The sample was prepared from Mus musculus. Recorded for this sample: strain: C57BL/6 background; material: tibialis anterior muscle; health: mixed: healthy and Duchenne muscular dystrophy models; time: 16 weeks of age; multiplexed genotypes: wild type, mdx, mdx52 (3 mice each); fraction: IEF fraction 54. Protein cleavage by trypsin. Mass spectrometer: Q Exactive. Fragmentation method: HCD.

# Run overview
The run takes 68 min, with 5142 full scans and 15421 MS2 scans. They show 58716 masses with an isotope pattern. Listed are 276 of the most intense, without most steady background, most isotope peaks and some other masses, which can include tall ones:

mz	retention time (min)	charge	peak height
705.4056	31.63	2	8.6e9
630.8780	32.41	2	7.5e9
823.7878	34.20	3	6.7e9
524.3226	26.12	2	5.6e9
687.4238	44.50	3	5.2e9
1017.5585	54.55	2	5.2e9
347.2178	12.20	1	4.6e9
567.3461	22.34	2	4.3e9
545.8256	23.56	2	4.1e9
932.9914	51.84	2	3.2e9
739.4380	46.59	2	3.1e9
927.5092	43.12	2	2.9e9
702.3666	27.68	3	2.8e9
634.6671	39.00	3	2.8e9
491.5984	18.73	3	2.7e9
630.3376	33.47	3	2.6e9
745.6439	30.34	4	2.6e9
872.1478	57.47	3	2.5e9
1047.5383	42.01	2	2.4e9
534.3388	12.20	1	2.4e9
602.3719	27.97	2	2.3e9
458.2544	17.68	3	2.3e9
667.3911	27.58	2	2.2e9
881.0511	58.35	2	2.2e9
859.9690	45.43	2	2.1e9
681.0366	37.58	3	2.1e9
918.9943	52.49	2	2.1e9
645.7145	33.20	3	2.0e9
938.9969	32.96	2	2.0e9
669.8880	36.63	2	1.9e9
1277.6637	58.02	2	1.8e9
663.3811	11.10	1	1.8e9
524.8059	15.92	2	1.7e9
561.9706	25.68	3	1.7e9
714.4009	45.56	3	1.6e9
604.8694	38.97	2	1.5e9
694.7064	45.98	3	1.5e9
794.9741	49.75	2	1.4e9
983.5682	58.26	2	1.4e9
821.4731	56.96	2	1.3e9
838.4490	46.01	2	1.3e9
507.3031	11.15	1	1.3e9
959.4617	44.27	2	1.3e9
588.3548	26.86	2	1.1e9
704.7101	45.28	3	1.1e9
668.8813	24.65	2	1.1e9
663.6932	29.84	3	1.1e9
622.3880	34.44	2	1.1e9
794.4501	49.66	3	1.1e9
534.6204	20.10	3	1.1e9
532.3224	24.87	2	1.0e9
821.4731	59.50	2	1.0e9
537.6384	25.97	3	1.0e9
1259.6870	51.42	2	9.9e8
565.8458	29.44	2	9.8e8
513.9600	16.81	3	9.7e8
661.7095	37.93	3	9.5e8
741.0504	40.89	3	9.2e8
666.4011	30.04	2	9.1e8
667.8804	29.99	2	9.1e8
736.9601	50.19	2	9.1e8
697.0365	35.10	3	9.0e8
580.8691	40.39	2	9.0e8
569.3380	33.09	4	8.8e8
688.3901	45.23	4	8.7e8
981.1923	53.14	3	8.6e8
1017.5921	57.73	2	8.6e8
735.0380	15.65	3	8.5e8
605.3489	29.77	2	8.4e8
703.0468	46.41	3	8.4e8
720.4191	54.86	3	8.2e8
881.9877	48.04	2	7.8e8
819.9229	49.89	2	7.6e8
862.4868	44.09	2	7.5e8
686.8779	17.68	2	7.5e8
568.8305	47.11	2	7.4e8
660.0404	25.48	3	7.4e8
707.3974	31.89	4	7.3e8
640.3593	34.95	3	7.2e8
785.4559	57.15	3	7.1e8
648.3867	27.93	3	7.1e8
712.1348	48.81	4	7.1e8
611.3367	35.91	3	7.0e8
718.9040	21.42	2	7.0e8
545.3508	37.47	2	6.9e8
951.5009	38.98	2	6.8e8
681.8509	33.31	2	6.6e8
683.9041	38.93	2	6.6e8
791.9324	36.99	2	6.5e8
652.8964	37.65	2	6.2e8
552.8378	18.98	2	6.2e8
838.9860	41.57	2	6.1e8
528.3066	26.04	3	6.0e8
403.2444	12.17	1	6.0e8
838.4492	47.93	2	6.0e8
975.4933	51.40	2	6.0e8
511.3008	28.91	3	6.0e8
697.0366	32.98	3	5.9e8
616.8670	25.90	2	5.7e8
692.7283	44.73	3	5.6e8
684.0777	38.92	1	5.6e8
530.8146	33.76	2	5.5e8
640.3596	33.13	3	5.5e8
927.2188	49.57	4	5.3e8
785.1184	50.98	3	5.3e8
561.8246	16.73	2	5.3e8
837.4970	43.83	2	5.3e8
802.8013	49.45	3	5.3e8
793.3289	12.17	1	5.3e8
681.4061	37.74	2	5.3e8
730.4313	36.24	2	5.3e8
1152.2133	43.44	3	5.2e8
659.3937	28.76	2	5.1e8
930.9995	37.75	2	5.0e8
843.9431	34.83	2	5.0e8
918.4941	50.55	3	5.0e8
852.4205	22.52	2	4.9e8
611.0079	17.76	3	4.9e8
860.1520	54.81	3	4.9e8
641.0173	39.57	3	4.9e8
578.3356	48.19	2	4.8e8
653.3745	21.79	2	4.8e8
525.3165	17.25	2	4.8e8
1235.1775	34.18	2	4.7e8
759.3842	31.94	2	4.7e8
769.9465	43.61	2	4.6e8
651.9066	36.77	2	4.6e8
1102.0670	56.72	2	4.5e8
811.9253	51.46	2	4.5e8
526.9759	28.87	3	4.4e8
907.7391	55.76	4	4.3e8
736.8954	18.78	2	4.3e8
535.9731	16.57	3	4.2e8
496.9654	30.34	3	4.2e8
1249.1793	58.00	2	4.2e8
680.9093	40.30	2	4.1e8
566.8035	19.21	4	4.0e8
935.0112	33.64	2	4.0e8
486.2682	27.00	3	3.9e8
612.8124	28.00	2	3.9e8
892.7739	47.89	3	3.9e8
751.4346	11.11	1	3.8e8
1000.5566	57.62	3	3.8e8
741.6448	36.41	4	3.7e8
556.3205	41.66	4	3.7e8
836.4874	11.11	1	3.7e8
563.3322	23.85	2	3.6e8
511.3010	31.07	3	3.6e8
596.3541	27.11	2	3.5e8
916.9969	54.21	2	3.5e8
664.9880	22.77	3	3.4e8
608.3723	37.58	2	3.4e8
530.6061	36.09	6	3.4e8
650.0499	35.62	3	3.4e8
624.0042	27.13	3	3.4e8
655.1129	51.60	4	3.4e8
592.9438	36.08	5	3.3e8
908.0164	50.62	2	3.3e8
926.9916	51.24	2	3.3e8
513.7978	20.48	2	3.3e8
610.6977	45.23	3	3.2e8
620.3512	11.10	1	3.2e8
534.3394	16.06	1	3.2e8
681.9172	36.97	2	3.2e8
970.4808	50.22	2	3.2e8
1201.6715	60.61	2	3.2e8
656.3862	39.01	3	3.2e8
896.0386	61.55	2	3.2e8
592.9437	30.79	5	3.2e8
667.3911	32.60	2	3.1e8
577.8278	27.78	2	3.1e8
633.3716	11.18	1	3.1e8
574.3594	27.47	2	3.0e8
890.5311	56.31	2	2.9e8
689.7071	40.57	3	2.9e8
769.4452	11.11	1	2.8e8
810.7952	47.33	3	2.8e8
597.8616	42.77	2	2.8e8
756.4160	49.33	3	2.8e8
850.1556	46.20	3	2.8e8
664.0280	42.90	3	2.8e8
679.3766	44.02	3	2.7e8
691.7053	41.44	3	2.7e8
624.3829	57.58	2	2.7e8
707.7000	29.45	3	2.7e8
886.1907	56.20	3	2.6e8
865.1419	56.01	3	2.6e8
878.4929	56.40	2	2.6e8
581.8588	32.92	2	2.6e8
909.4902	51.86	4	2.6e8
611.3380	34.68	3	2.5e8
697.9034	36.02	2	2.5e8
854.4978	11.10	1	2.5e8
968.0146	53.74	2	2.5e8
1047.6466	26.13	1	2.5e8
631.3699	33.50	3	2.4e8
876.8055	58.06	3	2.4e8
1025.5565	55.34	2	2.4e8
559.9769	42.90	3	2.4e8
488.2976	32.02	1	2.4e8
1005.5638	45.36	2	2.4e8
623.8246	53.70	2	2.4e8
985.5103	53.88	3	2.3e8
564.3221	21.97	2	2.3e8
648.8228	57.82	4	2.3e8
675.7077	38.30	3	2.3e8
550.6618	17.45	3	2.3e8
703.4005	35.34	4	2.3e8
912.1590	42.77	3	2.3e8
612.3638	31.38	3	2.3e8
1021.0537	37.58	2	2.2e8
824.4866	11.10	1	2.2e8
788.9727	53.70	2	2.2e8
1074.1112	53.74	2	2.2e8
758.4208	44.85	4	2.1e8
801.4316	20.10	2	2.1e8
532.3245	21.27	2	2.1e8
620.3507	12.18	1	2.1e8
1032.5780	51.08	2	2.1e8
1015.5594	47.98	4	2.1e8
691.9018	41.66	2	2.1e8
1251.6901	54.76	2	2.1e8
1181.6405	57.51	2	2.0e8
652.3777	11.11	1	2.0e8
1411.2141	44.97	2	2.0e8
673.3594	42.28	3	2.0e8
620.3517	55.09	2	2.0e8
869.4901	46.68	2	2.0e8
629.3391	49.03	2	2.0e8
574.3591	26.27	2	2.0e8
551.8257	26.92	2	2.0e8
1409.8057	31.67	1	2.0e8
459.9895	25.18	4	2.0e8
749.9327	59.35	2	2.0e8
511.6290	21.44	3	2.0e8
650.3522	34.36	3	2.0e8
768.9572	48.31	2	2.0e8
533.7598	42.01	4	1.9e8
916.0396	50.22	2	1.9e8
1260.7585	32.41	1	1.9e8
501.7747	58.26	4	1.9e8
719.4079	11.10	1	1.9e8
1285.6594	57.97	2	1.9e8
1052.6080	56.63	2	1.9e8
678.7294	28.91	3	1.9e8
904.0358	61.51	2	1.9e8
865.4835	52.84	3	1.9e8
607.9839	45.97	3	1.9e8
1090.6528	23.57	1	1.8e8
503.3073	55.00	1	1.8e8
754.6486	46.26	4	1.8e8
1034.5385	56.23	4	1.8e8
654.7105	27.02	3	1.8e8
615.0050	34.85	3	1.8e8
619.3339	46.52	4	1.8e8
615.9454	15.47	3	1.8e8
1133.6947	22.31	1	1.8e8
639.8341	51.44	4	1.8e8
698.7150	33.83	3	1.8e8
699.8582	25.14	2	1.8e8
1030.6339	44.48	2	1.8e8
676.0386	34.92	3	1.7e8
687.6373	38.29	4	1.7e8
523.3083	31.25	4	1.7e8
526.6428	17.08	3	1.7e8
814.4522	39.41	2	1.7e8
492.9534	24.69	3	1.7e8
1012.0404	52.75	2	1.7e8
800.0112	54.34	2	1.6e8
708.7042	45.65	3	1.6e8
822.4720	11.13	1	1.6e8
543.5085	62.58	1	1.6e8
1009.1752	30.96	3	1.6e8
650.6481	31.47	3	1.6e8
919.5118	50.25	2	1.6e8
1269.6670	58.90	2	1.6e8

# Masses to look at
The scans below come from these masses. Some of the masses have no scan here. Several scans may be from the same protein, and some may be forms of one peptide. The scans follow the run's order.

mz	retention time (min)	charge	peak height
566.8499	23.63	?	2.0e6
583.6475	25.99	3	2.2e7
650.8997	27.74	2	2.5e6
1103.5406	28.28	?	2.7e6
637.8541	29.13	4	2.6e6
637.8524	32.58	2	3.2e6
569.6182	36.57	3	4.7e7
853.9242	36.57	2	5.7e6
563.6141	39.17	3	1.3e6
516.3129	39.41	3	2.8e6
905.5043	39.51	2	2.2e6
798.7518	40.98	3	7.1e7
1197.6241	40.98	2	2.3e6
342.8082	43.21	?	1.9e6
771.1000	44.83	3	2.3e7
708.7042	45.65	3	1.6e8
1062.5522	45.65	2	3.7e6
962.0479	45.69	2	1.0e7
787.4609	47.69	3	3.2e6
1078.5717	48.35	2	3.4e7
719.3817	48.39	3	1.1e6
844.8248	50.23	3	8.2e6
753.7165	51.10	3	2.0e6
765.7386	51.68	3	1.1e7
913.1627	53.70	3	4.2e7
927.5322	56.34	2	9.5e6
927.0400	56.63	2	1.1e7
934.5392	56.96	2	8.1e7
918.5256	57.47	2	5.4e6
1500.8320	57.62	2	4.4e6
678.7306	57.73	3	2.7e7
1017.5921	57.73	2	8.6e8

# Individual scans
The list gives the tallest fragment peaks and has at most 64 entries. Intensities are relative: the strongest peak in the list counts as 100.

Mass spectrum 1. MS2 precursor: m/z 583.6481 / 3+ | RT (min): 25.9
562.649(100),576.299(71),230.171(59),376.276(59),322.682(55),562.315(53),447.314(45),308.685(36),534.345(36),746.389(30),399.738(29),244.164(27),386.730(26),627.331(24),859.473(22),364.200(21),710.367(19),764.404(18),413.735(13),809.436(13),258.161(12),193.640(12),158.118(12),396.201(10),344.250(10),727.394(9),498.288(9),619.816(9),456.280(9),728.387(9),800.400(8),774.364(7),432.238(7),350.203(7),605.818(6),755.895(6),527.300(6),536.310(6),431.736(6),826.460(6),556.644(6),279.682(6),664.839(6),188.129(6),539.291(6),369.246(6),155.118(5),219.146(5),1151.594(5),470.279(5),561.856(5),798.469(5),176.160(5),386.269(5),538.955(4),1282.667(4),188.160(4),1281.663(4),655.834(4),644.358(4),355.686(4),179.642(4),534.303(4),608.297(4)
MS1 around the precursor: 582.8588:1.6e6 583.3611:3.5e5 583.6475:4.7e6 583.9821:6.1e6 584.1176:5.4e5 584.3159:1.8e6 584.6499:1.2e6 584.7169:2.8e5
Peak annotations: 376.276 y1 +K(+229.16) | 447.314 y2 +A | 534.345 y3 +S | 746.389 y5 +D(-18.01)D | 859.473 y6 +L | 386.269 b1 +(+229.16)-R | 193.640 b1++ | 258.161 b2++ +E | 644.358 b3 +E | 322.682 b3++ | 396.201 b4++ +M(+15.99) | 608.297 b8++ | 498.288 b2-NH3 | 627.331 b3-NH3 | 727.394 b4-CH4SO | 774.364 b4-NH3 | 826.460 b5-CH4SO | 1151.594 b8-CH4SO | 562.315 p-CH4SO+++ | 230.171 tag ion | 562.649 p-CH4SO+++ 13C
Possible peptides:
1. (+229.16)-REEM(+15.99)VLD(-18.01)DSAK(+229.16)	45%
2. (+229.16)-REEM(+15.99)VLDD(-18.01)SAK(+229.16)	45%
These differ only in where the modification sits.

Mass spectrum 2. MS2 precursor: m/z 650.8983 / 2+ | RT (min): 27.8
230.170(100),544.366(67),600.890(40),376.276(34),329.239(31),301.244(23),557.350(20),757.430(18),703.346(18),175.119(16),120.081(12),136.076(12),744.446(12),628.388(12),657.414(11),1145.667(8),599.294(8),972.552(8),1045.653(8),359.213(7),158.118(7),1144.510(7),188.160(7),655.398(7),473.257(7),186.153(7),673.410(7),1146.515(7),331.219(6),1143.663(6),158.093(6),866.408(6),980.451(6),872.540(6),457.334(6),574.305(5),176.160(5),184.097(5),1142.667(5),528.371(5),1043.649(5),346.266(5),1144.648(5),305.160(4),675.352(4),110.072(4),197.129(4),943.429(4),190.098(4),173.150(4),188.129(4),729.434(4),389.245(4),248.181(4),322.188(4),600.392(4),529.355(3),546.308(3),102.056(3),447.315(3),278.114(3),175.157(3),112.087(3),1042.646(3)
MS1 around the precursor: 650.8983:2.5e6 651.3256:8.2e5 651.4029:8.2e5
Peak annotations: 376.276 y1 +K(+229.16) | 447.315 y2 +A | 544.366 y3 +P | 673.410 y4 +E | 744.446 y5 +A | 972.552 y6 +K(+100.02) | 329.239 b1 +(+229.16)-V | 557.350 b2 +K(+100.02) | 628.388 b3 +A | 757.430 b4 +E | 655.398 y4-H2O | 301.244 a1 | 529.355 a2 | 600.392 a3 | 729.434 a4 | 102.056 immonium E | 230.170 tag ion
Possible peptides:
1. (+229.16)-VK(+100.02)AEPAK(+229.16)	90%

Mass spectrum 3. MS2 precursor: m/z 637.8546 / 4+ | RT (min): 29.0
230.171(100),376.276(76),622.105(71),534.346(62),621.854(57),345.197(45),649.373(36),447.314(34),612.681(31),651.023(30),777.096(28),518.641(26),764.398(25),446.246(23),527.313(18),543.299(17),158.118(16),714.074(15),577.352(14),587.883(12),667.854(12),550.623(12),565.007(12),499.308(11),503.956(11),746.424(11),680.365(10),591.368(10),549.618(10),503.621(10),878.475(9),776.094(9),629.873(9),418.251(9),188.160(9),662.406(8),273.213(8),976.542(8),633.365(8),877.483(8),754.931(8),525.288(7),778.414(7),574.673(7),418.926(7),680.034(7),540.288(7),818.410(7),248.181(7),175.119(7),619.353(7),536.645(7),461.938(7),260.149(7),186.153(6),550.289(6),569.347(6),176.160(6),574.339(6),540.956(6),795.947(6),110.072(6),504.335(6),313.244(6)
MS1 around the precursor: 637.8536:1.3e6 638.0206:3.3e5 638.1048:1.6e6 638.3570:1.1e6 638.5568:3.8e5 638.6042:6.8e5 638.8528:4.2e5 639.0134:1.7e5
Peak annotations: 376.276 y1 +K(+229.16) | 447.314 y2 +A | 534.346 y3 +S | 649.373 y4 +D | 764.398 y5 +D | 877.483 y6 +L | 345.197 b1 +(+229.16)-D | 446.246 b2 +T | 543.299 b3 +P | 499.308 b5++ +PK(+229.16) | 525.288 b3-H2O | 778.414 b9-NH3++ | 418.251 a2 | 621.854 p-CH4SO++++ | 230.171 tag ion | 622.105 p-CH4SO++++ 13C
Possible peptides:
1. (+229.16)-DTPPK(+229.16)RE(+14.02)EM(+15.99)VLDDSAK(+229.16)	45%
2. (+229.16)-DTPPK(+229.16)REE(+14.02)M(+15.99)VLDDSAK(+229.16)	45%
These differ only in where the modification sits.

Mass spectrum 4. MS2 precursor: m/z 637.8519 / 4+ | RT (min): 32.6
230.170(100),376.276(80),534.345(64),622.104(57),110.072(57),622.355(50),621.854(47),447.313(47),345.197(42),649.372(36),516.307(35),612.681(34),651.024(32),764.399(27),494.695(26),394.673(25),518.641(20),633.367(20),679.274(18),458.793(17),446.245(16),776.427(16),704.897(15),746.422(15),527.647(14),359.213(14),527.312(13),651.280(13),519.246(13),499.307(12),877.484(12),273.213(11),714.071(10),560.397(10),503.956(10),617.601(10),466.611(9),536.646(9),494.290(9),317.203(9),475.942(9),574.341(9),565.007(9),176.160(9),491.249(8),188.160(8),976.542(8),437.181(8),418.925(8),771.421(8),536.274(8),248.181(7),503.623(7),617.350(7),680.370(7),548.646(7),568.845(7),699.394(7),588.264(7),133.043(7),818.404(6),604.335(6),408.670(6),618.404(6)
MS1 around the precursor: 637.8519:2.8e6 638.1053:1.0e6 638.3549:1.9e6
Peak annotations: 376.276 y1 +K(+229.16) | 447.313 y2 +A | 534.345 y3 +S | 649.372 y4 +D | 764.399 y5 +D | 877.484 y6 +L | 345.197 b1 +(+229.16)-D | 446.245 b2 +T | 499.307 b5++ +PPK(+229.16) | 475.942 b8+++ +REE(+14.02) | 568.845 b6-NH3++ | 633.367 b7-NH3++ | 704.897 b8-NH3++ | 317.203 a1 | 621.854 p-CH4SO++++ | 230.170 tag ion | 622.104 p-CH4SO++++ 13C | 622.355 p-CH4SO++++ 13C2
Possible peptides:
1. (+229.16)-DTPPK(+229.16)REE(+14.02)M(+15.99)VLDDSAK(+229.16)	40%
2. (+229.16)-DTPPK(+229.16)RE(+14.02)EM(+15.99)VLDDSAK(+229.16)	40%
3. anything else	20%
These differ only in where the modification sits.

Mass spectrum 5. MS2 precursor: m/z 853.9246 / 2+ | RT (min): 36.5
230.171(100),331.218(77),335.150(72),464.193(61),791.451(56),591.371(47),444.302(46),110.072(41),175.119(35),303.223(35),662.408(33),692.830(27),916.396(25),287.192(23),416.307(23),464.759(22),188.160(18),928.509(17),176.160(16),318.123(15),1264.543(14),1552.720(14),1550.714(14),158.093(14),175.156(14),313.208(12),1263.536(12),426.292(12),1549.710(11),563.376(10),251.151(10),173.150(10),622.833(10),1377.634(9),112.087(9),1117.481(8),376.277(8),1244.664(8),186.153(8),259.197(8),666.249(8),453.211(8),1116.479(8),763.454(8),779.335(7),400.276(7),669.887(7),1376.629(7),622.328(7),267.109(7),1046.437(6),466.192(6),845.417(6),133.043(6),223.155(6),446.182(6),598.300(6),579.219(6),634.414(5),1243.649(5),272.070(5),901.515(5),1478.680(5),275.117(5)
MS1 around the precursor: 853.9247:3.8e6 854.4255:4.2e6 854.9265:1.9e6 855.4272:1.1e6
Peak annotations: 175.119 y1 +R | 335.150 y2 +C(+57.02) | 464.193 y3 +E | 579.219 y4 +D | 666.249 y5 +S | 779.335 y6 +L | 916.396 y7 +H | 1116.479 y9 +AE | 1263.536 y10 +F | 1376.629 y11 +I | 331.218 b1 +(+229.16)-T | 444.302 b2 +I | 591.371 b3 +F | 662.408 b4 +A | 791.451 b5 +E | 928.509 b6 +H | 464.759 b6++ | 1243.649 b9 +LSD | 622.328 b9++ | 158.093 y1-NH3 | 318.123 y2-NH3 | 446.182 y3-H2O | 426.292 b2-H2O | 303.223 a1 | 416.307 a2 | 563.376 a3 | 634.414 a4 | 763.454 a5 | 845.417 p-NH3++ | 223.155 internal HL-CO | 251.151 internal HL | 267.109 internal EH | 453.211 internal HLSD | 110.072 immonium H | 112.087 immonium R-NH3 | 133.043 immonium C(cam) | 230.171 tag ion | 622.833 b9++ 13C | 1117.481 y9 13C | 1264.543 y10 13C | 1377.634 y11 13C
Possible peptides:
1. (+229.16)-TIFAEHLSDEC(+57.02)R	99%

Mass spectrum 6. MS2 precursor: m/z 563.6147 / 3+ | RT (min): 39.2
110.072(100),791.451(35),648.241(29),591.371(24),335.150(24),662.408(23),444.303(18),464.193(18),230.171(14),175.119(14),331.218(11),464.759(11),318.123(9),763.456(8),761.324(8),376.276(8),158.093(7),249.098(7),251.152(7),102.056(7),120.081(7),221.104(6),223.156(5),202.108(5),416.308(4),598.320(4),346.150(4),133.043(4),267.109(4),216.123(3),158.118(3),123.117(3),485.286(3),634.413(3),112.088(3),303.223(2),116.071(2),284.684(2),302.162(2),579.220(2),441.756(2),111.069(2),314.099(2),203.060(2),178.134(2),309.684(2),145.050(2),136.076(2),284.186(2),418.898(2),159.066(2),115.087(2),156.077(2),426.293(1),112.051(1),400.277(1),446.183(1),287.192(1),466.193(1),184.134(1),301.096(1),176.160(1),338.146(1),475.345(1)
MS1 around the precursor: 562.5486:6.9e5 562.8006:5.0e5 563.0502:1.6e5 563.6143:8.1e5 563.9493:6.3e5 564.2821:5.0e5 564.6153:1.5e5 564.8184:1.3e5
Against scan 5, the neutral mass is about 18.01 Da lighter. The peaks in common include that scan's b3, b4, b5, b6++, y1, y2, y3 and y4. Moved by the same mass: that scan's y5 to 648.241, y6 to 761.324.
Peak annotations: 175.119 y1 +R | 335.150 y2 +C(+57.02) | 464.193 y3 +E | 579.220 y4 +D | 648.241 y5 +S(-18.01) | 761.324 y6 +L | 331.218 b1 +(+229.16)-T | 444.303 b2 +I | 591.371 b3 +F | 662.408 b4 +A | 791.451 b5 +E | 464.759 b6++ +H | 158.093 y1-NH3 | 318.123 y2-NH3 | 446.183 y3-H2O | 426.293 b2-H2O | 303.223 a1 | 416.308 a2 | 634.413 a4 | 763.456 a5 | 223.156 internal HL-CO | 249.098 internal EH-H2O | 251.152 internal HL | 267.109 internal EH | 314.099 internal S(-18.01)DE | 338.146 internal AEH | 102.056 immonium E | 110.072 immonium H | 112.088 immonium R-NH3 | 120.081 immonium F | 133.043 immonium C(cam) | 230.171 tag ion
Possible peptides:
1. (+229.16)-TIFAEHLS(-18.01)DEC(+57.02)R	75%
2. (+229.16)-TIFAEHLSD(-18.01)EC(+57.02)R	15%
These differ only in where the modification sits.

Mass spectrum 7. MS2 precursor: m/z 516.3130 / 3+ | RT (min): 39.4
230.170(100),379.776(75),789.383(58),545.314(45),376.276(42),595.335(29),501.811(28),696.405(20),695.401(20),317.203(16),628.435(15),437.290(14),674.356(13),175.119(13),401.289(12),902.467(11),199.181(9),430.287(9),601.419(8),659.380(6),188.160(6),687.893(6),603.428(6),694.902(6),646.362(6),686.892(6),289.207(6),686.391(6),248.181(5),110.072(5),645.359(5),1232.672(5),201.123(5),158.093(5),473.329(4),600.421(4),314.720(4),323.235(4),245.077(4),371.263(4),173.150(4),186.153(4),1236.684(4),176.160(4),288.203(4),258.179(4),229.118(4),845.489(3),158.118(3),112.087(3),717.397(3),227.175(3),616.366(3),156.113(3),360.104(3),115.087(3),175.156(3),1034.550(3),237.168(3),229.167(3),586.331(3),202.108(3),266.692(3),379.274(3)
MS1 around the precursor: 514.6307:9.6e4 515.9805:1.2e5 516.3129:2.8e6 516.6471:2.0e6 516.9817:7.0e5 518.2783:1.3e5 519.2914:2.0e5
Peak annotations: 376.276 y1 +K(+229.16) | 266.692 y2++ +R | 323.235 y3++ +I | 379.776 y4++ +L | 437.290 y5++ +D | 501.811 y6++ +E | 317.203 b1 +(+229.16)-S | 430.287 b2 +L | 545.314 b3 +D | 674.356 b4 +E | 789.383 b5 +D | 902.467 b6 +L | 586.331 b8++ +IR | 258.179 y2-NH3++ | 628.435 y3-NH3 | 314.720 y3-NH3++ | 371.263 y4-NH3++ | 289.207 a1 | 646.362 a4 | 199.181 internal LI-CO | 201.123 internal LD-CO | 227.175 internal LI | 229.118 internal LD | 245.077 internal DE | 360.104 internal DED | 112.087 immonium R-NH3 | 230.170 tag ion
Possible peptides:
1. (+229.16)-SLDEDLIRK(+229.16)	99%

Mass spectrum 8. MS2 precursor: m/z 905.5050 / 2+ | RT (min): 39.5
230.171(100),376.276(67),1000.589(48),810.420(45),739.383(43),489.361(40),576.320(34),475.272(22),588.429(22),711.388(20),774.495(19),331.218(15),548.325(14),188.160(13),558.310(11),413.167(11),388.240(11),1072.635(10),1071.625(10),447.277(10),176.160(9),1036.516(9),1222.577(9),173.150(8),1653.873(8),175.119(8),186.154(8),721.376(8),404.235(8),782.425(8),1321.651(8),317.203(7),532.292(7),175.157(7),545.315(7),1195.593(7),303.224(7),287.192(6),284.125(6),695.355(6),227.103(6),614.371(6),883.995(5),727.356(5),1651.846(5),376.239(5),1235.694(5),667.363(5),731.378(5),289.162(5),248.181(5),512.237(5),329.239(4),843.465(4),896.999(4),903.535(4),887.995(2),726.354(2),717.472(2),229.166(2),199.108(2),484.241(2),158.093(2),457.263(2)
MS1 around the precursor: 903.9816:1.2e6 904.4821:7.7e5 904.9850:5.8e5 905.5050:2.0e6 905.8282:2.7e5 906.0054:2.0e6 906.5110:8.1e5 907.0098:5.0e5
Peak annotations: 376.276 y1 +K(+229.16) | 489.361 y2 +L | 588.429 y3 +V | 717.472 y4 +E | 774.495 y5 +G | 903.535 y6 +E | 1000.589 y7 +P | 1071.625 y8 +A | 331.218 b1 +(+229.16)-T | 388.240 b2 +G | 475.272 b3 +S | 576.320 b4 +T | 739.383 b5 +Y | 810.420 b6 +A | 1036.516 b8 +PE | 1222.577 b10 +GE | 1321.651 b11 +V | 457.263 b3-H2O | 558.310 b4-H2O | 721.376 b5-H2O | 303.224 a1 | 447.277 a3 | 548.325 a4 | 711.388 a5 | 782.425 a6 | 896.999 p-NH3++ | 199.108 internal PE-CO | 227.103 internal PE | 284.125 internal PEG | 413.167 internal PEGE | 512.237 internal PEGEV | 230.171 tag ion | 1072.635 y8 13C
Possible peptides:
1. (+229.16)-TGSTYAPEGEVLK(+229.16)	99%

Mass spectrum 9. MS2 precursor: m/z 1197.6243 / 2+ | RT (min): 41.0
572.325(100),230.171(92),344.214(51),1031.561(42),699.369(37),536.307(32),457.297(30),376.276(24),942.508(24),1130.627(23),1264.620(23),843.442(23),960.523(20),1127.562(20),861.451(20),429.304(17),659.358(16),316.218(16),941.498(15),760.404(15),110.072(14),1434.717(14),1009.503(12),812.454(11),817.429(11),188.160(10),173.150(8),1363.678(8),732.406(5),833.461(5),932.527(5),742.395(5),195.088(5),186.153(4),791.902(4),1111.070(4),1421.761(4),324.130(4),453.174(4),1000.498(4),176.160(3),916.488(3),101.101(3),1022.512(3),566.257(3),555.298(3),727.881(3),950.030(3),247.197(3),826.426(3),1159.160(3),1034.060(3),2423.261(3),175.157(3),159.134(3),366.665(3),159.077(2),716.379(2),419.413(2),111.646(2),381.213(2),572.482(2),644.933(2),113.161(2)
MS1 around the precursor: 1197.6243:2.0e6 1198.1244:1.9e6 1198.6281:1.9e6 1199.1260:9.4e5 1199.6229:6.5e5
Peak annotations: 376.276 y1 +K(+229.16) | 536.307 y2 +C(+57.02) | 699.369 y3 +Y | 812.454 y4 +I | 941.498 y5 +E | 1127.562 y7 +GE | 1264.620 y8 +H | 1363.678 y9 +V | 1434.717 y10 +A | 344.214 b1 +(+229.16)-N | 457.297 b2 +L | 572.325 b3 +D | 659.358 b4 +S | 760.404 b5 +T | 861.451 b6 +T | 960.523 b7 +V | 1031.561 b8 +A | 1130.627 b9 +V | 791.902 b13++ | 555.298 b3-NH3 | 742.395 b5-H2O | 843.442 b6-H2O | 942.508 b7-H2O | 316.218 a1 | 429.304 a2 | 732.406 a5 | 833.461 a6 | 932.527 a7 | 195.088 internal HG | 324.130 internal HGE | 453.174 internal HGEE | 110.072 immonium H | 230.171 tag ion
Possible peptides:
1. (+229.16)-NLDSTTVAVHGEEIYC(+57.02)K(+229.16)	99%

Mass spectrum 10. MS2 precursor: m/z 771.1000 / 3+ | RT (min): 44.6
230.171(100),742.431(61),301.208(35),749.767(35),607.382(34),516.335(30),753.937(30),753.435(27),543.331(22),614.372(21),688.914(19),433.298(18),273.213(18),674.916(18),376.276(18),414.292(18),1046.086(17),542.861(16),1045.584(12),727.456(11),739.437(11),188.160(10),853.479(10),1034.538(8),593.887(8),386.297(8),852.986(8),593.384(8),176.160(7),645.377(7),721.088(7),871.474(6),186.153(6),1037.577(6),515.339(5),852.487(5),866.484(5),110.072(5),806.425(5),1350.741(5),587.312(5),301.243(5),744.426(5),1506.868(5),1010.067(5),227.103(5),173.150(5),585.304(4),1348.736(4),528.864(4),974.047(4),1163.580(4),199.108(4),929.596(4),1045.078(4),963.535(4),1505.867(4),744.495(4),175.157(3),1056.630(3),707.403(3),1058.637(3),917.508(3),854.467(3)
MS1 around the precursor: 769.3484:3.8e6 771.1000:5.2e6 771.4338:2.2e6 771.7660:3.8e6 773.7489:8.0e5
Peak annotations: 376.276 y1 +K(+229.16) | 433.298 y2 +G | 806.425 y5 +PEM(+15.99) | 301.208 b1 +(+229.16)-A | 414.292 b2 +I | 543.331 b3 +E | 614.372 b4 +A | 727.456 b5 +L | 542.861 b6++ +K(+229.16) | 607.382 b7++ +E | 688.914 b8++ +Y | 1505.867 b9 +E | 753.435 b9++ | 866.484 b11++ +PE | 516.335 y3-CH4SO | 645.377 y4-CH4SO | 742.431 y5-CH4SO | 871.474 y6-CH4SO | 1034.538 y7-CH4SO | 1163.580 y8-CH4SO | 744.426 b9-H2O++ | 273.213 a1 | 386.297 a2 | 515.339 a3 | 749.767 p-CH4SO+++ | 230.171 tag ion | 753.937 b9++ 13C | 1506.868 b9 13C
Possible peptides:
1. (+229.16)-AIEALK(+229.16)EYEPEM(+15.99)GK(+229.16)	98%

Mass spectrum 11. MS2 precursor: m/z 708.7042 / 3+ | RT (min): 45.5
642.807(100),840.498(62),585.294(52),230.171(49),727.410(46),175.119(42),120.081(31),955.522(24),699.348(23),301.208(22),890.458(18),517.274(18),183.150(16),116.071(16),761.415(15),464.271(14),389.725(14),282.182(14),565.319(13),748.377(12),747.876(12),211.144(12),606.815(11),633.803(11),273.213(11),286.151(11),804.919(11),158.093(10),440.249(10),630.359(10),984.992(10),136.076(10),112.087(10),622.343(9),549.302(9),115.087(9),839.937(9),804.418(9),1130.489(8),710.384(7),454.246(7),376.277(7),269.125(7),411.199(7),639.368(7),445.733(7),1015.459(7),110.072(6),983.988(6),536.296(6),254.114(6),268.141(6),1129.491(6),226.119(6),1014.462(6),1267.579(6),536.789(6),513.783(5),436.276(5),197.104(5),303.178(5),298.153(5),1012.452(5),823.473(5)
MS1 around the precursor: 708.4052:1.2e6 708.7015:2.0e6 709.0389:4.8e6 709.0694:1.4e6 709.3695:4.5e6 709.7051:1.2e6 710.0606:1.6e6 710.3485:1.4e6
Peak annotations: 175.119 y1 +R | 303.178 y2 +Q | 517.274 y4 +AE(+14.02) | 630.359 y5 +L | 727.410 y6 +P | 840.498 y7 +L | 955.522 y8 +D | 301.208 b1 +(+229.16)-A | 464.271 b2 +Y | 565.319 b3 +T | 622.343 b4 +G | 389.725 b5++ +R | 454.246 b6++ +E | 585.294 b8++ +FD | 642.807 b9++ +D | 699.348 b10++ +L | 747.876 b11++ +P | 804.418 b12++ +L | 839.937 b13++ +A | 158.093 y1-NH3 | 286.151 y2-NH3 | 710.384 y6-NH3 | 823.473 y7-NH3 | 761.415 b5-NH3 | 890.458 b6-NH3 | 445.733 b6-NH3++ | 1267.579 b9-NH3 | 633.803 b9-H2O++ | 273.213 a1 | 436.276 a2 | 183.150 internal LP-CO | 211.144 internal LP | 282.182 internal PLA | 112.087 immonium R-NH3 | 120.081 immonium F | 136.076 immonium Y | 230.171 tag ion | 748.377 b11++ 13C | 804.919 b12++ 13C
Possible peptides:
1. (+229.16)-AYTGREFDDLPLAE(+14.02)QR	90%

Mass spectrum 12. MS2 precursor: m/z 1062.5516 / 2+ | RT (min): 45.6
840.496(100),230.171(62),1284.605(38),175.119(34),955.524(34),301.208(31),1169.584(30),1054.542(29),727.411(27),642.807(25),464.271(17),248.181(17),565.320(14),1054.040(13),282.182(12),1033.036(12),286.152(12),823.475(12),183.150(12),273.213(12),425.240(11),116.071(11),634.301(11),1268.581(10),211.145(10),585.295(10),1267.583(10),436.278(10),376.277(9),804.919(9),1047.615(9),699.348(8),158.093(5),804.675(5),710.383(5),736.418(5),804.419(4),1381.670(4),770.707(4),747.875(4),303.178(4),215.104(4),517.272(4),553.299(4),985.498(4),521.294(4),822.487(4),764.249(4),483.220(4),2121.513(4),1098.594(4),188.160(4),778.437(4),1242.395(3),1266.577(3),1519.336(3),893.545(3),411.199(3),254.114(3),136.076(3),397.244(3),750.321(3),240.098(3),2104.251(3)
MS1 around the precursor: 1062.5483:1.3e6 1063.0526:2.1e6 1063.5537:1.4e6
Same neutral mass as scan 11, at another charge and at about the same time. The peaks in common include scan 11's b11++, b12++, y1, y2, y4, y6, y7 and y8.
Peak annotations: 175.119 y1 +R | 303.178 y2 +Q | 517.272 y4 +AE(+14.02) | 727.411 y6 +PL | 840.496 y7 +L | 955.524 y8 +D | 301.208 b1 +(+229.16)-A | 464.271 b2 +Y | 565.320 b3 +T | 778.437 b5 +GR | 1054.542 b7 +EF | 1169.584 b8 +D | 585.295 b8++ | 1284.605 b9 +D | 642.807 b9++ | 699.348 b10++ +L | 747.875 b11++ +P | 804.419 b12++ +L | 158.093 y1-NH3 | 286.152 y2-NH3 | 710.383 y6-NH3 | 822.487 y7-H2O | 823.475 y7-NH3 | 1267.583 b9-NH3 | 634.301 b9-NH3++ | 273.213 a1 | 436.278 a2 | 1054.040 p-NH3++ | 183.150 internal LP-CO | 211.145 internal LP | 215.104 internal AE(+14.02) | 282.182 internal PLA | 425.240 internal PLAE(+14.02) | 553.299 internal PLAE(+14.02)Q | 136.076 immonium Y | 230.171 tag ion | 1268.581 b9-NH3 13C
Possible peptides:
1. (+229.16)-AYTGREFDDLPLAE(+14.02)QR	90%

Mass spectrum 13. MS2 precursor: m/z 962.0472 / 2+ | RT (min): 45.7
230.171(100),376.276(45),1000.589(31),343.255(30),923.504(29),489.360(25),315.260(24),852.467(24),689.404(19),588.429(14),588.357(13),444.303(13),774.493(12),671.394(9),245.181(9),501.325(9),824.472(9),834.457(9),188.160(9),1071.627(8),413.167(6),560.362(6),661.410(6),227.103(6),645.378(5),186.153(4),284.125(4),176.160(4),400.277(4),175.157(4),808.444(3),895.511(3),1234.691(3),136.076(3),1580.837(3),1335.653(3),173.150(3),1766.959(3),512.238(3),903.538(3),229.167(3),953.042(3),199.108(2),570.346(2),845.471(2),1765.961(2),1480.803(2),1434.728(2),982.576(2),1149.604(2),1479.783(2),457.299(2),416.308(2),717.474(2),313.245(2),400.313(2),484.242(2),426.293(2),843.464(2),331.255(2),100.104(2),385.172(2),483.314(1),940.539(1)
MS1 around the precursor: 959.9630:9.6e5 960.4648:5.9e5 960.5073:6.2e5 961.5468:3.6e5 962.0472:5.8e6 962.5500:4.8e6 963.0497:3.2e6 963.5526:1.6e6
Compared with scan 8, this peptide measures about 113.08 Da heavier. Shared peaks include scan 8's y1, y2, y3, y4, y5, y6, y7 and y8. Shifted by that mass: that scan's b1 to 444.303 (b2 here), b2 to 501.325 (b3 here), b3 to 588.357 (b4 here), b4 to 689.404 (b5 here), b5 to 852.467 (b6 here).
Peak annotations: 376.276 y1 +K(+229.16) | 489.360 y2 +L | 588.429 y3 +V | 717.474 y4 +E | 774.493 y5 +G | 903.538 y6 +E | 1000.589 y7 +P | 1071.627 y8 +A | 1234.691 y9 +Y | 1479.783 y12 +GST | 1580.837 y13 +T | 343.255 b1 +(+229.16)-I | 444.303 b2 +T | 501.325 b3 +G | 588.357 b4 +S | 689.404 b5 +T | 852.467 b6 +Y | 923.504 b7 +A | 1149.604 b9 +PE | 1335.653 b11 +GE | 1434.728 b12 +V | 982.576 y7-H2O | 426.293 b2-H2O | 483.314 b3-H2O | 570.346 b4-H2O | 671.394 b5-H2O | 834.457 b6-H2O | 315.260 a1 | 416.308 a2 | 560.362 a4 | 661.410 a5 | 824.472 a6 | 895.511 a7 | 953.042 p-H2O++ | 199.108 internal PE-CO | 227.103 internal PE | 284.125 internal PEG | 413.167 internal PEGE | 512.238 internal PEGEV | 136.076 immonium Y | 230.171 tag ion
Possible peptides:
1. (+229.16)-ITGSTYAPEGEVLK(+229.16)	99%

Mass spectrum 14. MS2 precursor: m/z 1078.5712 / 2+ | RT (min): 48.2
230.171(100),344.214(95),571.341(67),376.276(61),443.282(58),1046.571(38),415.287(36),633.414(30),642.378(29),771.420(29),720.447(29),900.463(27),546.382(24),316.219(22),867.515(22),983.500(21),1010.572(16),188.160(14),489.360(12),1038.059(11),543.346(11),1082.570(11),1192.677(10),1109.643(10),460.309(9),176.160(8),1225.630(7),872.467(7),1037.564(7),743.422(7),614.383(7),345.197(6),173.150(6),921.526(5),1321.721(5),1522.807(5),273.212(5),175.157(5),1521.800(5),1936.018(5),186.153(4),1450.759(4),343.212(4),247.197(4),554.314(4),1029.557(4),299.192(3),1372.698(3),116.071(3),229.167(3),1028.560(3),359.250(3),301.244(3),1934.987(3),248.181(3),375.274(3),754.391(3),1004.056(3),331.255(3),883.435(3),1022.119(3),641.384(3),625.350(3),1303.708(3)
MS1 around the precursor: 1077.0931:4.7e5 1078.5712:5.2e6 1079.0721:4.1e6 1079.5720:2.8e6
Peak annotations: 376.276 y1 +K(+229.16) | 489.360 y2 +L | 546.382 y3 +G | 633.414 y4 +S | 720.447 y5 +S | 867.515 y6 +F | 1010.572 y7 +E(+14.02) | 1109.643 y8 +V | 344.214 b1 +(+229.16)-N | 443.282 b2 +V | 571.341 b3 +Q | 642.378 b4 +A | 771.420 b5 +E | 900.463 b6 +E | 359.250 y1-NH3 | 1192.677 y9-CH4SO | 1321.721 y10-CH4SO | 1450.759 y11-CH4SO | 1521.800 y12-CH4SO | 554.314 b3-NH3 | 625.350 b4-NH3 | 754.391 b5-NH3 | 883.435 b6-NH3 | 983.500 b7-CH4SO | 1082.570 b8-CH4SO | 1225.630 b9-CH4SO | 1372.698 b10-CH4SO | 316.219 a1 | 415.287 a2 | 543.346 a3 | 614.383 a4 | 743.422 a5 | 872.467 a6 | 1046.571 p-CH4SO++ | 230.171 tag ion | 1522.807 y12-CH4SO 13C
Possible peptides:
1. (+229.16)-NVQAEEM(+15.99)VE(+14.02)FSSGLK(+229.16)	90%

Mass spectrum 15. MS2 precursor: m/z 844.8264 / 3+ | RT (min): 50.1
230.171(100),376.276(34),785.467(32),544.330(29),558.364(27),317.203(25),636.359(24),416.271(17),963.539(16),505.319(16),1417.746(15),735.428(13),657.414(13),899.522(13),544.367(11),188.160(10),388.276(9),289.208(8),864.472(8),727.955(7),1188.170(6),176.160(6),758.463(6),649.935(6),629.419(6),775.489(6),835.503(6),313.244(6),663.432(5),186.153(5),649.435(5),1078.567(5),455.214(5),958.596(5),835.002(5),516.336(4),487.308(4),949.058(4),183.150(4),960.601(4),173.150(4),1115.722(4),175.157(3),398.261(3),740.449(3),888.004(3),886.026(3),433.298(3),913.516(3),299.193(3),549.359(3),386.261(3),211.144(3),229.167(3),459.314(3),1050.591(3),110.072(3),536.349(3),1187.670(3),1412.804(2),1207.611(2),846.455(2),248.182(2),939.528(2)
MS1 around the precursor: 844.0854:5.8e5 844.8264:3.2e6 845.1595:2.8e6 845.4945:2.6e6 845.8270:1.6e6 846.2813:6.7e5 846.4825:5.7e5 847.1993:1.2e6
Peak annotations: 376.276 y1 +K(+229.16) | 505.319 y2 +E | 636.359 y3 +M | 735.428 y4 +V | 864.472 y5 +E | 963.539 y6 +V | 1078.567 y7 +D | 1207.611 y8 +E | 1417.746 y10 +PL | 888.004 y11++ +K(+229.16) | 317.203 b1 +(+229.16)-S | 416.271 b2 +V | 544.330 b3 +Q | 657.414 b4 +I | 758.463 b5 +T | 1115.722 b6 +K(+229.16) | 558.364 b6++ | 663.432 b8++ +PL | 727.955 b9++ +E | 785.467 b10++ +D | 835.002 b11++ +V | 899.522 b12++ +E | 949.058 b13++ +V | 487.308 y2-H2O | 846.455 y5-H2O | 1050.591 y14-NH3++ | 398.261 b2-H2O | 740.449 b5-H2O | 549.359 b6-H2O++ | 289.208 a1 | 388.276 a2 | 516.336 a3 | 629.419 a4 | 183.150 internal PL-CO | 211.144 internal PL | 455.214 internal PLED | 459.314 internal TK(+229.16) | 230.171 tag ion | 835.503 b11++ 13C
Possible peptides:
1. (+229.16)-SVQITK(+229.16)PLEDVEVMEK(+229.16)	99%

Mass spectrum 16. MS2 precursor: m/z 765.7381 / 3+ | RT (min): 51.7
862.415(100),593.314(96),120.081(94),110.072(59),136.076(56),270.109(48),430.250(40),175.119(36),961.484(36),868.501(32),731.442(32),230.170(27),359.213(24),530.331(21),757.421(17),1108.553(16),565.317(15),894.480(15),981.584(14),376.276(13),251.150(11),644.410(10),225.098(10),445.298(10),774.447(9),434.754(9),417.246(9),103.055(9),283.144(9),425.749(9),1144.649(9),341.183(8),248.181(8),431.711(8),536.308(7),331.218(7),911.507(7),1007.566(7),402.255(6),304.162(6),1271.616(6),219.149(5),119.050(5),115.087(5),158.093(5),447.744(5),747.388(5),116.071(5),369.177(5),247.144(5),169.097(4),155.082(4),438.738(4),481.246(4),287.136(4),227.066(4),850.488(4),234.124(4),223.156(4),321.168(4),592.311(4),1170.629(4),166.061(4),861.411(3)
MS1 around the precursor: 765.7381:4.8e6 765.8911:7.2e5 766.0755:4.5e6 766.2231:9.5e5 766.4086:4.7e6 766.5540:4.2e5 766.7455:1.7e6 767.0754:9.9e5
Peak annotations: 175.119 y1 +R | 304.162 y2 +E | 417.246 y3 +L | 530.331 y4 +L | 774.447 y6 +SR(+0.98) | 911.507 y7 +H | 359.213 b1 +(+229.16)-E | 430.250 b2 +A | 593.314 b3 +Y | 747.388 b5 +PG | 862.415 b6 +D | 961.484 b7 +V | 1108.553 b8 +F | 1271.616 b9 +Y | 158.093 y1-NH3 | 287.136 y2-NH3 | 757.421 y6-NH3 | 894.480 y7-NH3 | 447.744 y7-NH3++ | 1007.566 y8-NH3 | 1170.629 y9-NH3 | 331.218 a1 | 402.255 a2 | 565.317 a3 | 155.082 internal PG | 219.149 internal VF-CO | 223.156 internal LH-CO | 225.098 internal HS | 247.144 internal VF | 251.150 internal LH | 270.109 internal PGD | 369.177 internal PGDV | 110.072 immonium H | 120.081 immonium F | 136.076 immonium Y | 230.170 tag ion
Possible peptides:
1. (+229.16)-EAYPGDVFYLHSR(+0.98)LLER	80%
2. anything else	20%

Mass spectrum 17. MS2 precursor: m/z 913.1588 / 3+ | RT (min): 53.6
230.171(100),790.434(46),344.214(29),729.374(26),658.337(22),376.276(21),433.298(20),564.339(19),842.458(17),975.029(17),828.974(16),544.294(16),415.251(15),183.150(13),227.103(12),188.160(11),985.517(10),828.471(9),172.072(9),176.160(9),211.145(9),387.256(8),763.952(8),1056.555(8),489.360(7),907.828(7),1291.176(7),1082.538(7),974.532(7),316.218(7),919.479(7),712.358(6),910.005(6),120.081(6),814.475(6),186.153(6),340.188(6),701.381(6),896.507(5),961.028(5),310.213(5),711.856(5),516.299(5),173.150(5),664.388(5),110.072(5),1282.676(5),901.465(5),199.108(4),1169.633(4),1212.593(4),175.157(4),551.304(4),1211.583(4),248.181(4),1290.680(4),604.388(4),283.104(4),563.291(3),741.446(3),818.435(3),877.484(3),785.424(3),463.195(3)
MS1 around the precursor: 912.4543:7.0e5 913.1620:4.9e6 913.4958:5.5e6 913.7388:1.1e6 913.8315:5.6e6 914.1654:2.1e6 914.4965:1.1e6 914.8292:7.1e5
Peak annotations: 376.276 y1 +K(+229.16) | 433.298 y2 +G | 564.339 y3 +M | 790.434 y5 +PE | 919.479 y6 +E | 1082.538 y7 +Y | 1211.583 y8 +E | 344.214 b1 +(+229.16)-N | 415.251 b2 +A | 544.294 b3 +E | 658.337 b4 +N | 729.374 b5 +A | 842.458 b6 +I | 985.517 b7 +E(+14.02) | 1056.555 b8 +A | 1169.633 b9 +L | 763.952 b10++ +K(+229.16) | 828.471 b11++ +E | 910.005 b12++ +Y | 974.532 b13++ +E | 901.465 y6-H2O | 316.218 a1 | 387.256 a2 | 516.299 a3 | 701.381 a5 | 199.108 internal EP-CO | 227.103 internal EP | 230.171 tag ion | 828.974 b11++ 13C | 1212.593 y8 13C
Possible peptides:
1. (+229.16)-NAENAIE(+14.02)ALK(+229.16)EYEPEMGK(+229.16)	90%

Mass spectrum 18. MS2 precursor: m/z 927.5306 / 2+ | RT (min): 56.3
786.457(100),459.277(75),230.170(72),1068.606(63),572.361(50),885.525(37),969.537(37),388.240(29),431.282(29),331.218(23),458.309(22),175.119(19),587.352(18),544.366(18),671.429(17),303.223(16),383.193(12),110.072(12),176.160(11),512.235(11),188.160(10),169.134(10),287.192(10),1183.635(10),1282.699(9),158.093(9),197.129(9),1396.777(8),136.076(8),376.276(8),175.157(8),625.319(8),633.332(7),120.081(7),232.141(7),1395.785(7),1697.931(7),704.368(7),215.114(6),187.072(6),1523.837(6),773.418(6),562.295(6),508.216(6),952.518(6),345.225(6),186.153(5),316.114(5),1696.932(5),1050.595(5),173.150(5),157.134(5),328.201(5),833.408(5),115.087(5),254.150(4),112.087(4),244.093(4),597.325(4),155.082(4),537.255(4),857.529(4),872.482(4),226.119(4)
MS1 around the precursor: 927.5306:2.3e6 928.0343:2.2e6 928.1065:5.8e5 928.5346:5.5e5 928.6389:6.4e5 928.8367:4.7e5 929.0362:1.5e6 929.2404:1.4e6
Peak annotations: 175.119 y1 +R | 232.141 y2 +G | 345.225 y3 +L | 458.309 y4 +L | 587.352 y5 +E | 773.418 y7 +GE | 872.482 y8 +V | 969.537 y9 +P | 1068.606 y10 +V | 1183.635 y11 +D | 1282.699 y12 +V | 1395.785 y13 +I | 1523.837 y15 +GA | 331.218 b1 +(+229.16)-T | 388.240 b2 +G | 459.277 b3 +A | 572.361 b4 +I | 671.429 b5 +V | 786.457 b6 +D | 885.525 b7 +V | 158.093 y1-NH3 | 215.114 y2-NH3 | 328.201 y3-NH3 | 952.518 y9-NH3 | 1050.595 y10-H2O | 303.223 a1 | 431.282 a3 | 544.366 a4 | 857.529 a7 | 169.134 internal VP-CO | 187.072 internal GE | 197.129 internal VP | 254.150 internal PVG | 316.114 internal GEE | 383.193 internal PVGE | 512.235 internal PVGEE | 625.319 internal PVGEEL | 112.087 immonium R-NH3 | 230.170 tag ion | 1396.777 y13 13C
Possible peptides:
1. (+229.16)-TGAIVDVPVGEELLGR	99%

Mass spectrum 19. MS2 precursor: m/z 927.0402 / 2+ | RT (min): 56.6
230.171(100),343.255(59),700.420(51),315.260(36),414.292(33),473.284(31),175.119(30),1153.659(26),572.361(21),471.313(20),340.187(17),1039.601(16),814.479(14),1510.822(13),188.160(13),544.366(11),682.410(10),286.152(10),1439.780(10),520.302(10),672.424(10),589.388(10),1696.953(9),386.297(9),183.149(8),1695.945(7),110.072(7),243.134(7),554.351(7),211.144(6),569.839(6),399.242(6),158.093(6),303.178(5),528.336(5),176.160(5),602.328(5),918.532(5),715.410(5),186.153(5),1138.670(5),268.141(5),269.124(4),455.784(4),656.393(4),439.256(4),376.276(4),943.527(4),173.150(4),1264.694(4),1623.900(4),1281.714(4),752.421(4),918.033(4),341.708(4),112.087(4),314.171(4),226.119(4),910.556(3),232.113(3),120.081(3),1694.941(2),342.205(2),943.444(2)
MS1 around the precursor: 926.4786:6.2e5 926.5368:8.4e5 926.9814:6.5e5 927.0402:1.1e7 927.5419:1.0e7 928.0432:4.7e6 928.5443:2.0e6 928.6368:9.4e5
Peak annotations: 175.119 y1 +R | 303.178 y2 +Q | 473.284 y4 +AV | 602.328 y5 +E | 715.410 y6 +L | 814.479 y7 +V | 943.527 y8 +E | 1153.659 y10 +PL | 1281.714 y11 +Q | 1439.780 y13 +GT | 1510.822 y14 +A | 343.255 b1 +(+229.16)-L | 414.292 b2 +A | 471.313 b3 +G | 572.361 b4 +T | 700.420 b5 +Q | 910.556 b7 +PL | 1039.601 b8 +E | 1138.670 b9 +V | 158.093 y1-NH3 | 286.152 y2-NH3 | 1264.694 y11-NH3 | 554.351 b4-H2O | 682.410 b5-H2O | 315.260 a1 | 386.297 a2 | 544.366 a4 | 672.424 a5 | 918.033 p-H2O++ | 918.532 p-NH3++ | 183.149 internal PL-CO | 211.144 internal PL | 226.119 internal QP | 243.134 internal LE | 314.171 internal LEA | 340.187 internal PLE | 342.205 internal LEV | 439.256 internal PLEV | 112.087 immonium R-NH3 | 230.171 tag ion
Possible peptides:
1. (+229.16)-LAGTQPLEVLEAVQR	99%

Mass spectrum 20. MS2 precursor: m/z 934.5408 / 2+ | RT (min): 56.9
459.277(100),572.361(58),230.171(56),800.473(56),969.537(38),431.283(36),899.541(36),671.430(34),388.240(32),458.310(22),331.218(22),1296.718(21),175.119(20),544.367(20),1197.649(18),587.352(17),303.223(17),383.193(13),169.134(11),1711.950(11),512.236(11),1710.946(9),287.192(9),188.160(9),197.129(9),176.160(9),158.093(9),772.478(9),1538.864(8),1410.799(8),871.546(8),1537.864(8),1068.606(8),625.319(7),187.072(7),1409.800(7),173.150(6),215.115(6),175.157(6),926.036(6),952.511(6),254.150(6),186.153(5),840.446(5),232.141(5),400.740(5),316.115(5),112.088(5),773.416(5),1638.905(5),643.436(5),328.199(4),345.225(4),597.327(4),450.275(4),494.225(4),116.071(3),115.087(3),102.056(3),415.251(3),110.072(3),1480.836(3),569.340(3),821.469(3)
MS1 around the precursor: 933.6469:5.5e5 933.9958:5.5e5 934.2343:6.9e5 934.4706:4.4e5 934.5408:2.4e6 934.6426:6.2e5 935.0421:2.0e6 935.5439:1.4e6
Peak annotations: none made
Possible peptides: unidentified

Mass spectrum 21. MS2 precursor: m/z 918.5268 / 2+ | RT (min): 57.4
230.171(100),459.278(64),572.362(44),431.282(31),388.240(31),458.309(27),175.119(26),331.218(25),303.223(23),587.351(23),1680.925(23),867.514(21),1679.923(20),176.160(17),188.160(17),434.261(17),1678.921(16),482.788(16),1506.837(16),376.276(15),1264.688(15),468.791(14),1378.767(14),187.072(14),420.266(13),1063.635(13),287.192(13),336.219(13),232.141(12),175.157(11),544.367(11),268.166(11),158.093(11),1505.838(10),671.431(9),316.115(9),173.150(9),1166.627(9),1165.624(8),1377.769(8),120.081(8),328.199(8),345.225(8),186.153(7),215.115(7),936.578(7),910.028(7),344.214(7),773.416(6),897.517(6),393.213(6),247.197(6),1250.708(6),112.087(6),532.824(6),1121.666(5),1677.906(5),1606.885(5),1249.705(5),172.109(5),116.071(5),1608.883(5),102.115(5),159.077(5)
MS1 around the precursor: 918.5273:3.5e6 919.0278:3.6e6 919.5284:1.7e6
Compared with scan 18, this peptide measures about 18.01 Da lighter. Recurring here: scan 18's b4, b5, y1, y2, y3, y4, y5 and y7. Moved by the same mass: that scan's b7 to 867.514, y11 to 1165.624, y12 to 1264.688, y13 to 1377.769, y15 to 1505.838.
Peak annotations: 175.119 y1 +R | 232.141 y2 +G | 345.225 y3 +L | 458.309 y4 +L | 587.351 y5 +E | 773.416 y7 +GE | 1165.624 y11 | 1264.688 y12 +V | 1377.769 y13 +I | 1505.838 y15 +GA | 331.218 b1 +(+229.16)-T | 388.240 b2 +G | 459.278 b3 +A | 572.362 b4 +I | 671.431 b5 +V | 867.514 b7 +D(-18.01)V | 1063.635 b9 +PV | 1249.705 b11 +GE | 158.093 y1-NH3 | 215.115 y2-NH3 | 328.199 y3-NH3 | 303.223 a1 | 431.282 a3 | 544.367 a4 | 159.077 internal GE-CO | 187.072 internal GE | 316.115 internal GEE | 393.213 internal VD(-18.01)VP | 112.087 immonium R-NH3 | 230.171 tag ion | 1166.627 y11 13C | 1250.708 b11 13C | 1506.837 y15 13C
Possible peptides:
1. (+229.16)-TGAIVD(-18.01)VPVGEELLGR	90%

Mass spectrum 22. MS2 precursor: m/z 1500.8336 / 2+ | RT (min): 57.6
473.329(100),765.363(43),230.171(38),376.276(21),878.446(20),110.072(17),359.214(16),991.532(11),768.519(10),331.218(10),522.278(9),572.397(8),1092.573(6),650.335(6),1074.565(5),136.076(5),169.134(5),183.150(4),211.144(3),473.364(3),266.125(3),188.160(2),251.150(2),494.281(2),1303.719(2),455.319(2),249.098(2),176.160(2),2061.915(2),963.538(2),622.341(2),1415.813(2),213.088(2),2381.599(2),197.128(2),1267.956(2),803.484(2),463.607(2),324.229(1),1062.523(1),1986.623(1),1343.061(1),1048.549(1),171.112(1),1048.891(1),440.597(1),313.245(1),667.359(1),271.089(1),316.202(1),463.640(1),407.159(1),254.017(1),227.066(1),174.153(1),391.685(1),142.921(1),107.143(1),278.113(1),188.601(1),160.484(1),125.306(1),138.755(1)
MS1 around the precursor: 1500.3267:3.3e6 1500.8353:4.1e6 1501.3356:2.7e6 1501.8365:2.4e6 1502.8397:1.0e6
Peak annotations: 376.276 y1 +K(+229.16) | 473.329 y2 +P | 572.397 y3 +V | 768.519 y5 +PV | 359.214 b1 +(+229.16)-E | 522.278 b2 +Y | 650.335 b3 +Q | 765.363 b4 +D | 878.446 b5 +L | 991.532 b6 +L | 1092.573 b7 +T | 455.319 y2-H2O | 1074.565 b7-H2O | 331.218 a1 | 494.281 a2 | 622.341 a3 | 963.538 a6 | 169.134 internal PV-CO | 183.150 internal PL-CO | 197.128 internal PV | 211.144 internal PL | 251.150 internal LH | 266.125 internal HQ | 324.229 internal PLL | 407.159 internal YQD | 110.072 immonium H | 136.076 immonium Y | 230.171 tag ion
Possible peptides:
1. (+229.16)-EYQDLLTPLLHQTTEGYPVVPK(+229.16) at M+1	99%

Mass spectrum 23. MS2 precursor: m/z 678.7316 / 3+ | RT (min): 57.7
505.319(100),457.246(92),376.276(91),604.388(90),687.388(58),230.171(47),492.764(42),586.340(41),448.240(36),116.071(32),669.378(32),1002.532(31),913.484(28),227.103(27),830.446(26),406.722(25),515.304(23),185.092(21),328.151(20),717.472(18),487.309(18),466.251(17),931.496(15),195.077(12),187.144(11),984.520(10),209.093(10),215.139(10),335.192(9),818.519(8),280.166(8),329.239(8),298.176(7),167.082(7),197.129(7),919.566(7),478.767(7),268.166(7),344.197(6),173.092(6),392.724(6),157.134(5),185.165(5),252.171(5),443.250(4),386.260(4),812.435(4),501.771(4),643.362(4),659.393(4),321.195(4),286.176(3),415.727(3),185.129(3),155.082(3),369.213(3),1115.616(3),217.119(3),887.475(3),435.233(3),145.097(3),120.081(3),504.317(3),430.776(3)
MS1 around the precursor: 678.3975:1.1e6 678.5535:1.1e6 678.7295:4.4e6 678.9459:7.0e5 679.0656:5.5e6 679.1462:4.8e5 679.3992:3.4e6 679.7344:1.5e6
Peak annotations: 376.276 y1 +K(+229.16) | 505.319 y2 +E | 604.388 y3 +V | 717.472 y4 +L | 818.519 y5 +T | 919.566 y6 +T | 329.239 b1 +(+229.16)-V | 386.260 b2 +G | 515.304 b3 +E | 586.340 b4 +A | 687.388 b5 +T | 830.446 b6 +E(+14.02) | 931.496 b7 +T | 1002.532 b8 +A | 1115.616 b9 +L | 669.378 b5-H2O | 812.435 b6-H2O | 913.484 b7-H2O | 984.520 b8-H2O | 487.309 a3 | 659.393 a5 | 145.097 internal AT-CO | 155.082 internal AT-H2O | 157.134 internal AL-CO | 173.092 internal AT | 185.129 internal AL | 187.144 internal LT-CO | 197.129 internal LT-H2O | 215.139 internal LT | 268.166 internal TAL-H2O | 286.176 internal TAL | 443.250 internal TLVE | 230.171 tag ion
Possible peptides:
1. (+229.16)-VGEATE(+14.02)TALTTLVEK(+229.16)	90%

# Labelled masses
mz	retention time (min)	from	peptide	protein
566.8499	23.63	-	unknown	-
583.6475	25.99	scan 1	(+229.16)-REEM(+15.99)VLD(-18.01)DSAK(+229.16) (site uncertain)	Atp2a1
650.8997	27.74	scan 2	(+229.16)-VK(+100.02)AEPAK(+229.16)	Pgk1
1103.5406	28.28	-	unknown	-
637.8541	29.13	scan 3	(+229.16)-DTPPK(+229.16)RE(+14.02)EM(+15.99)VLDDSAK(+229.16) (site uncertain)	Atp2a1
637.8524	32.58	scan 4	(+229.16)-DTPPK(+229.16)REE(+14.02)M(+15.99)VLDDSAK(+229.16) (site uncertain)	Atp2a1
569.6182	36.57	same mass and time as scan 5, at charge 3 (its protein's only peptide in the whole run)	(+229.16)-TIFAEHLSDEC(+57.02)R	Rpl3l (rests on one peptide)
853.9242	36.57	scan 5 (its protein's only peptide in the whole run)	(+229.16)-TIFAEHLSDEC(+57.02)R	Rpl3l (rests on one peptide)
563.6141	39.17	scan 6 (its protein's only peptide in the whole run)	(+229.16)-TIFAEHLS(-18.01)DEC(+57.02)R (site uncertain)	Rpl3l (rests on one peptide)
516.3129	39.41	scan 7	(+229.16)-SLDEDLIRK(+229.16)	Uba1
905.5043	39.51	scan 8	(+229.16)-TGSTYAPEGEVLK(+229.16)	Atp2a1
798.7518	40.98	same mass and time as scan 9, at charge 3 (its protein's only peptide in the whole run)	(+229.16)-NLDSTTVAVHGEEIYC(+57.02)K(+229.16)	Csrp1 (rests on one peptide)
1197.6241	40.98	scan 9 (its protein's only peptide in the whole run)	(+229.16)-NLDSTTVAVHGEEIYC(+57.02)K(+229.16)	Csrp1 (rests on one peptide)
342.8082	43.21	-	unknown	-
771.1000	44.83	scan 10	(+229.16)-AIEALK(+229.16)EYEPEM(+15.99)GK(+229.16)	Atp2a1 (or a close relative)
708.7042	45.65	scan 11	(+229.16)-AYTGREFDDLPLAE(+14.02)QR	Atp2a1
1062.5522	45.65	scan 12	(+229.16)-AYTGREFDDLPLAE(+14.02)QR	Atp2a1
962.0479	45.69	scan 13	(+229.16)-ITGSTYAPEGEVLK(+229.16)	Atp2a1
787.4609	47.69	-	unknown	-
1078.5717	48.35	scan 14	(+229.16)-NVQAEEM(+15.99)VE(+14.02)FSSGLK(+229.16)	Atp5f1a
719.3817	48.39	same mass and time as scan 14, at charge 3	(+229.16)-NVQAEEM(+15.99)VE(+14.02)FSSGLK(+229.16)	Atp5f1a
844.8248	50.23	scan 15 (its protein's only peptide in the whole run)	(+229.16)-SVQITK(+229.16)PLEDVEVMEK(+229.16)	Obscn (rests on one peptide)
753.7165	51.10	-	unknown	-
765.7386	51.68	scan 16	(+229.16)-EAYPGDVFYLHSR(+0.98)LLER (uncertain)	Atp5f1a, if the peptide is right
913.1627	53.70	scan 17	(+229.16)-NAENAIE(+14.02)ALK(+229.16)EYEPEMGK(+229.16)	Atp2a1 (or a close relative)
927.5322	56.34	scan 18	(+229.16)-TGAIVDVPVGEELLGR	Atp5f1a
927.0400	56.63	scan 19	(+229.16)-LAGTQPLEVLEAVQR	Uba1
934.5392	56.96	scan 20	unknown	-
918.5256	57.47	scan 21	(+229.16)-TGAIVD(-18.01)VPVGEELLGR	Atp5f1a
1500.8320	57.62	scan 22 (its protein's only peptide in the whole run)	(+229.16)-EYQDLLTPLLHQTTEGYPVVPK(+229.16) at M+1	Phkb (rests on one peptide)
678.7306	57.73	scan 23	(+229.16)-VGEATE(+14.02)TALTTLVEK(+229.16)	Atp2a1
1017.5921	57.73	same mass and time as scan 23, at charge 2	(+229.16)-VGEATE(+14.02)TALTTLVEK(+229.16)	Atp2a1

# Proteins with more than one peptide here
- Scans 1, 3, 4, 8, 10, 11, 12, 13, 17 and 23: 8 peptides of Sarcoplasmic/endoplasmic reticulum calcium ATPase 1 (Atp2a1, Q8R429). These scans cover residues 111-128, 384-397, 437-451, 568-583 and 652-667 of its 994 residues. 2 of the peptides could also come from a close relative.
- Scans 7 and 19: 2 peptides of Ubiquitin-like modifier-activating enzyme 1 (Uba1, Q02053). These scans cover residues 377-385 and 679-693 of its 1058 residues.
- Scans 14, 18 and 21: 2 peptides of ATP synthase F(1) complex subunit alpha, mitochondrial (Atp5f1a, Q03265). These scans cover residues 89-103 and 134-149 of its 553 residues. Scan 16 may belong here too.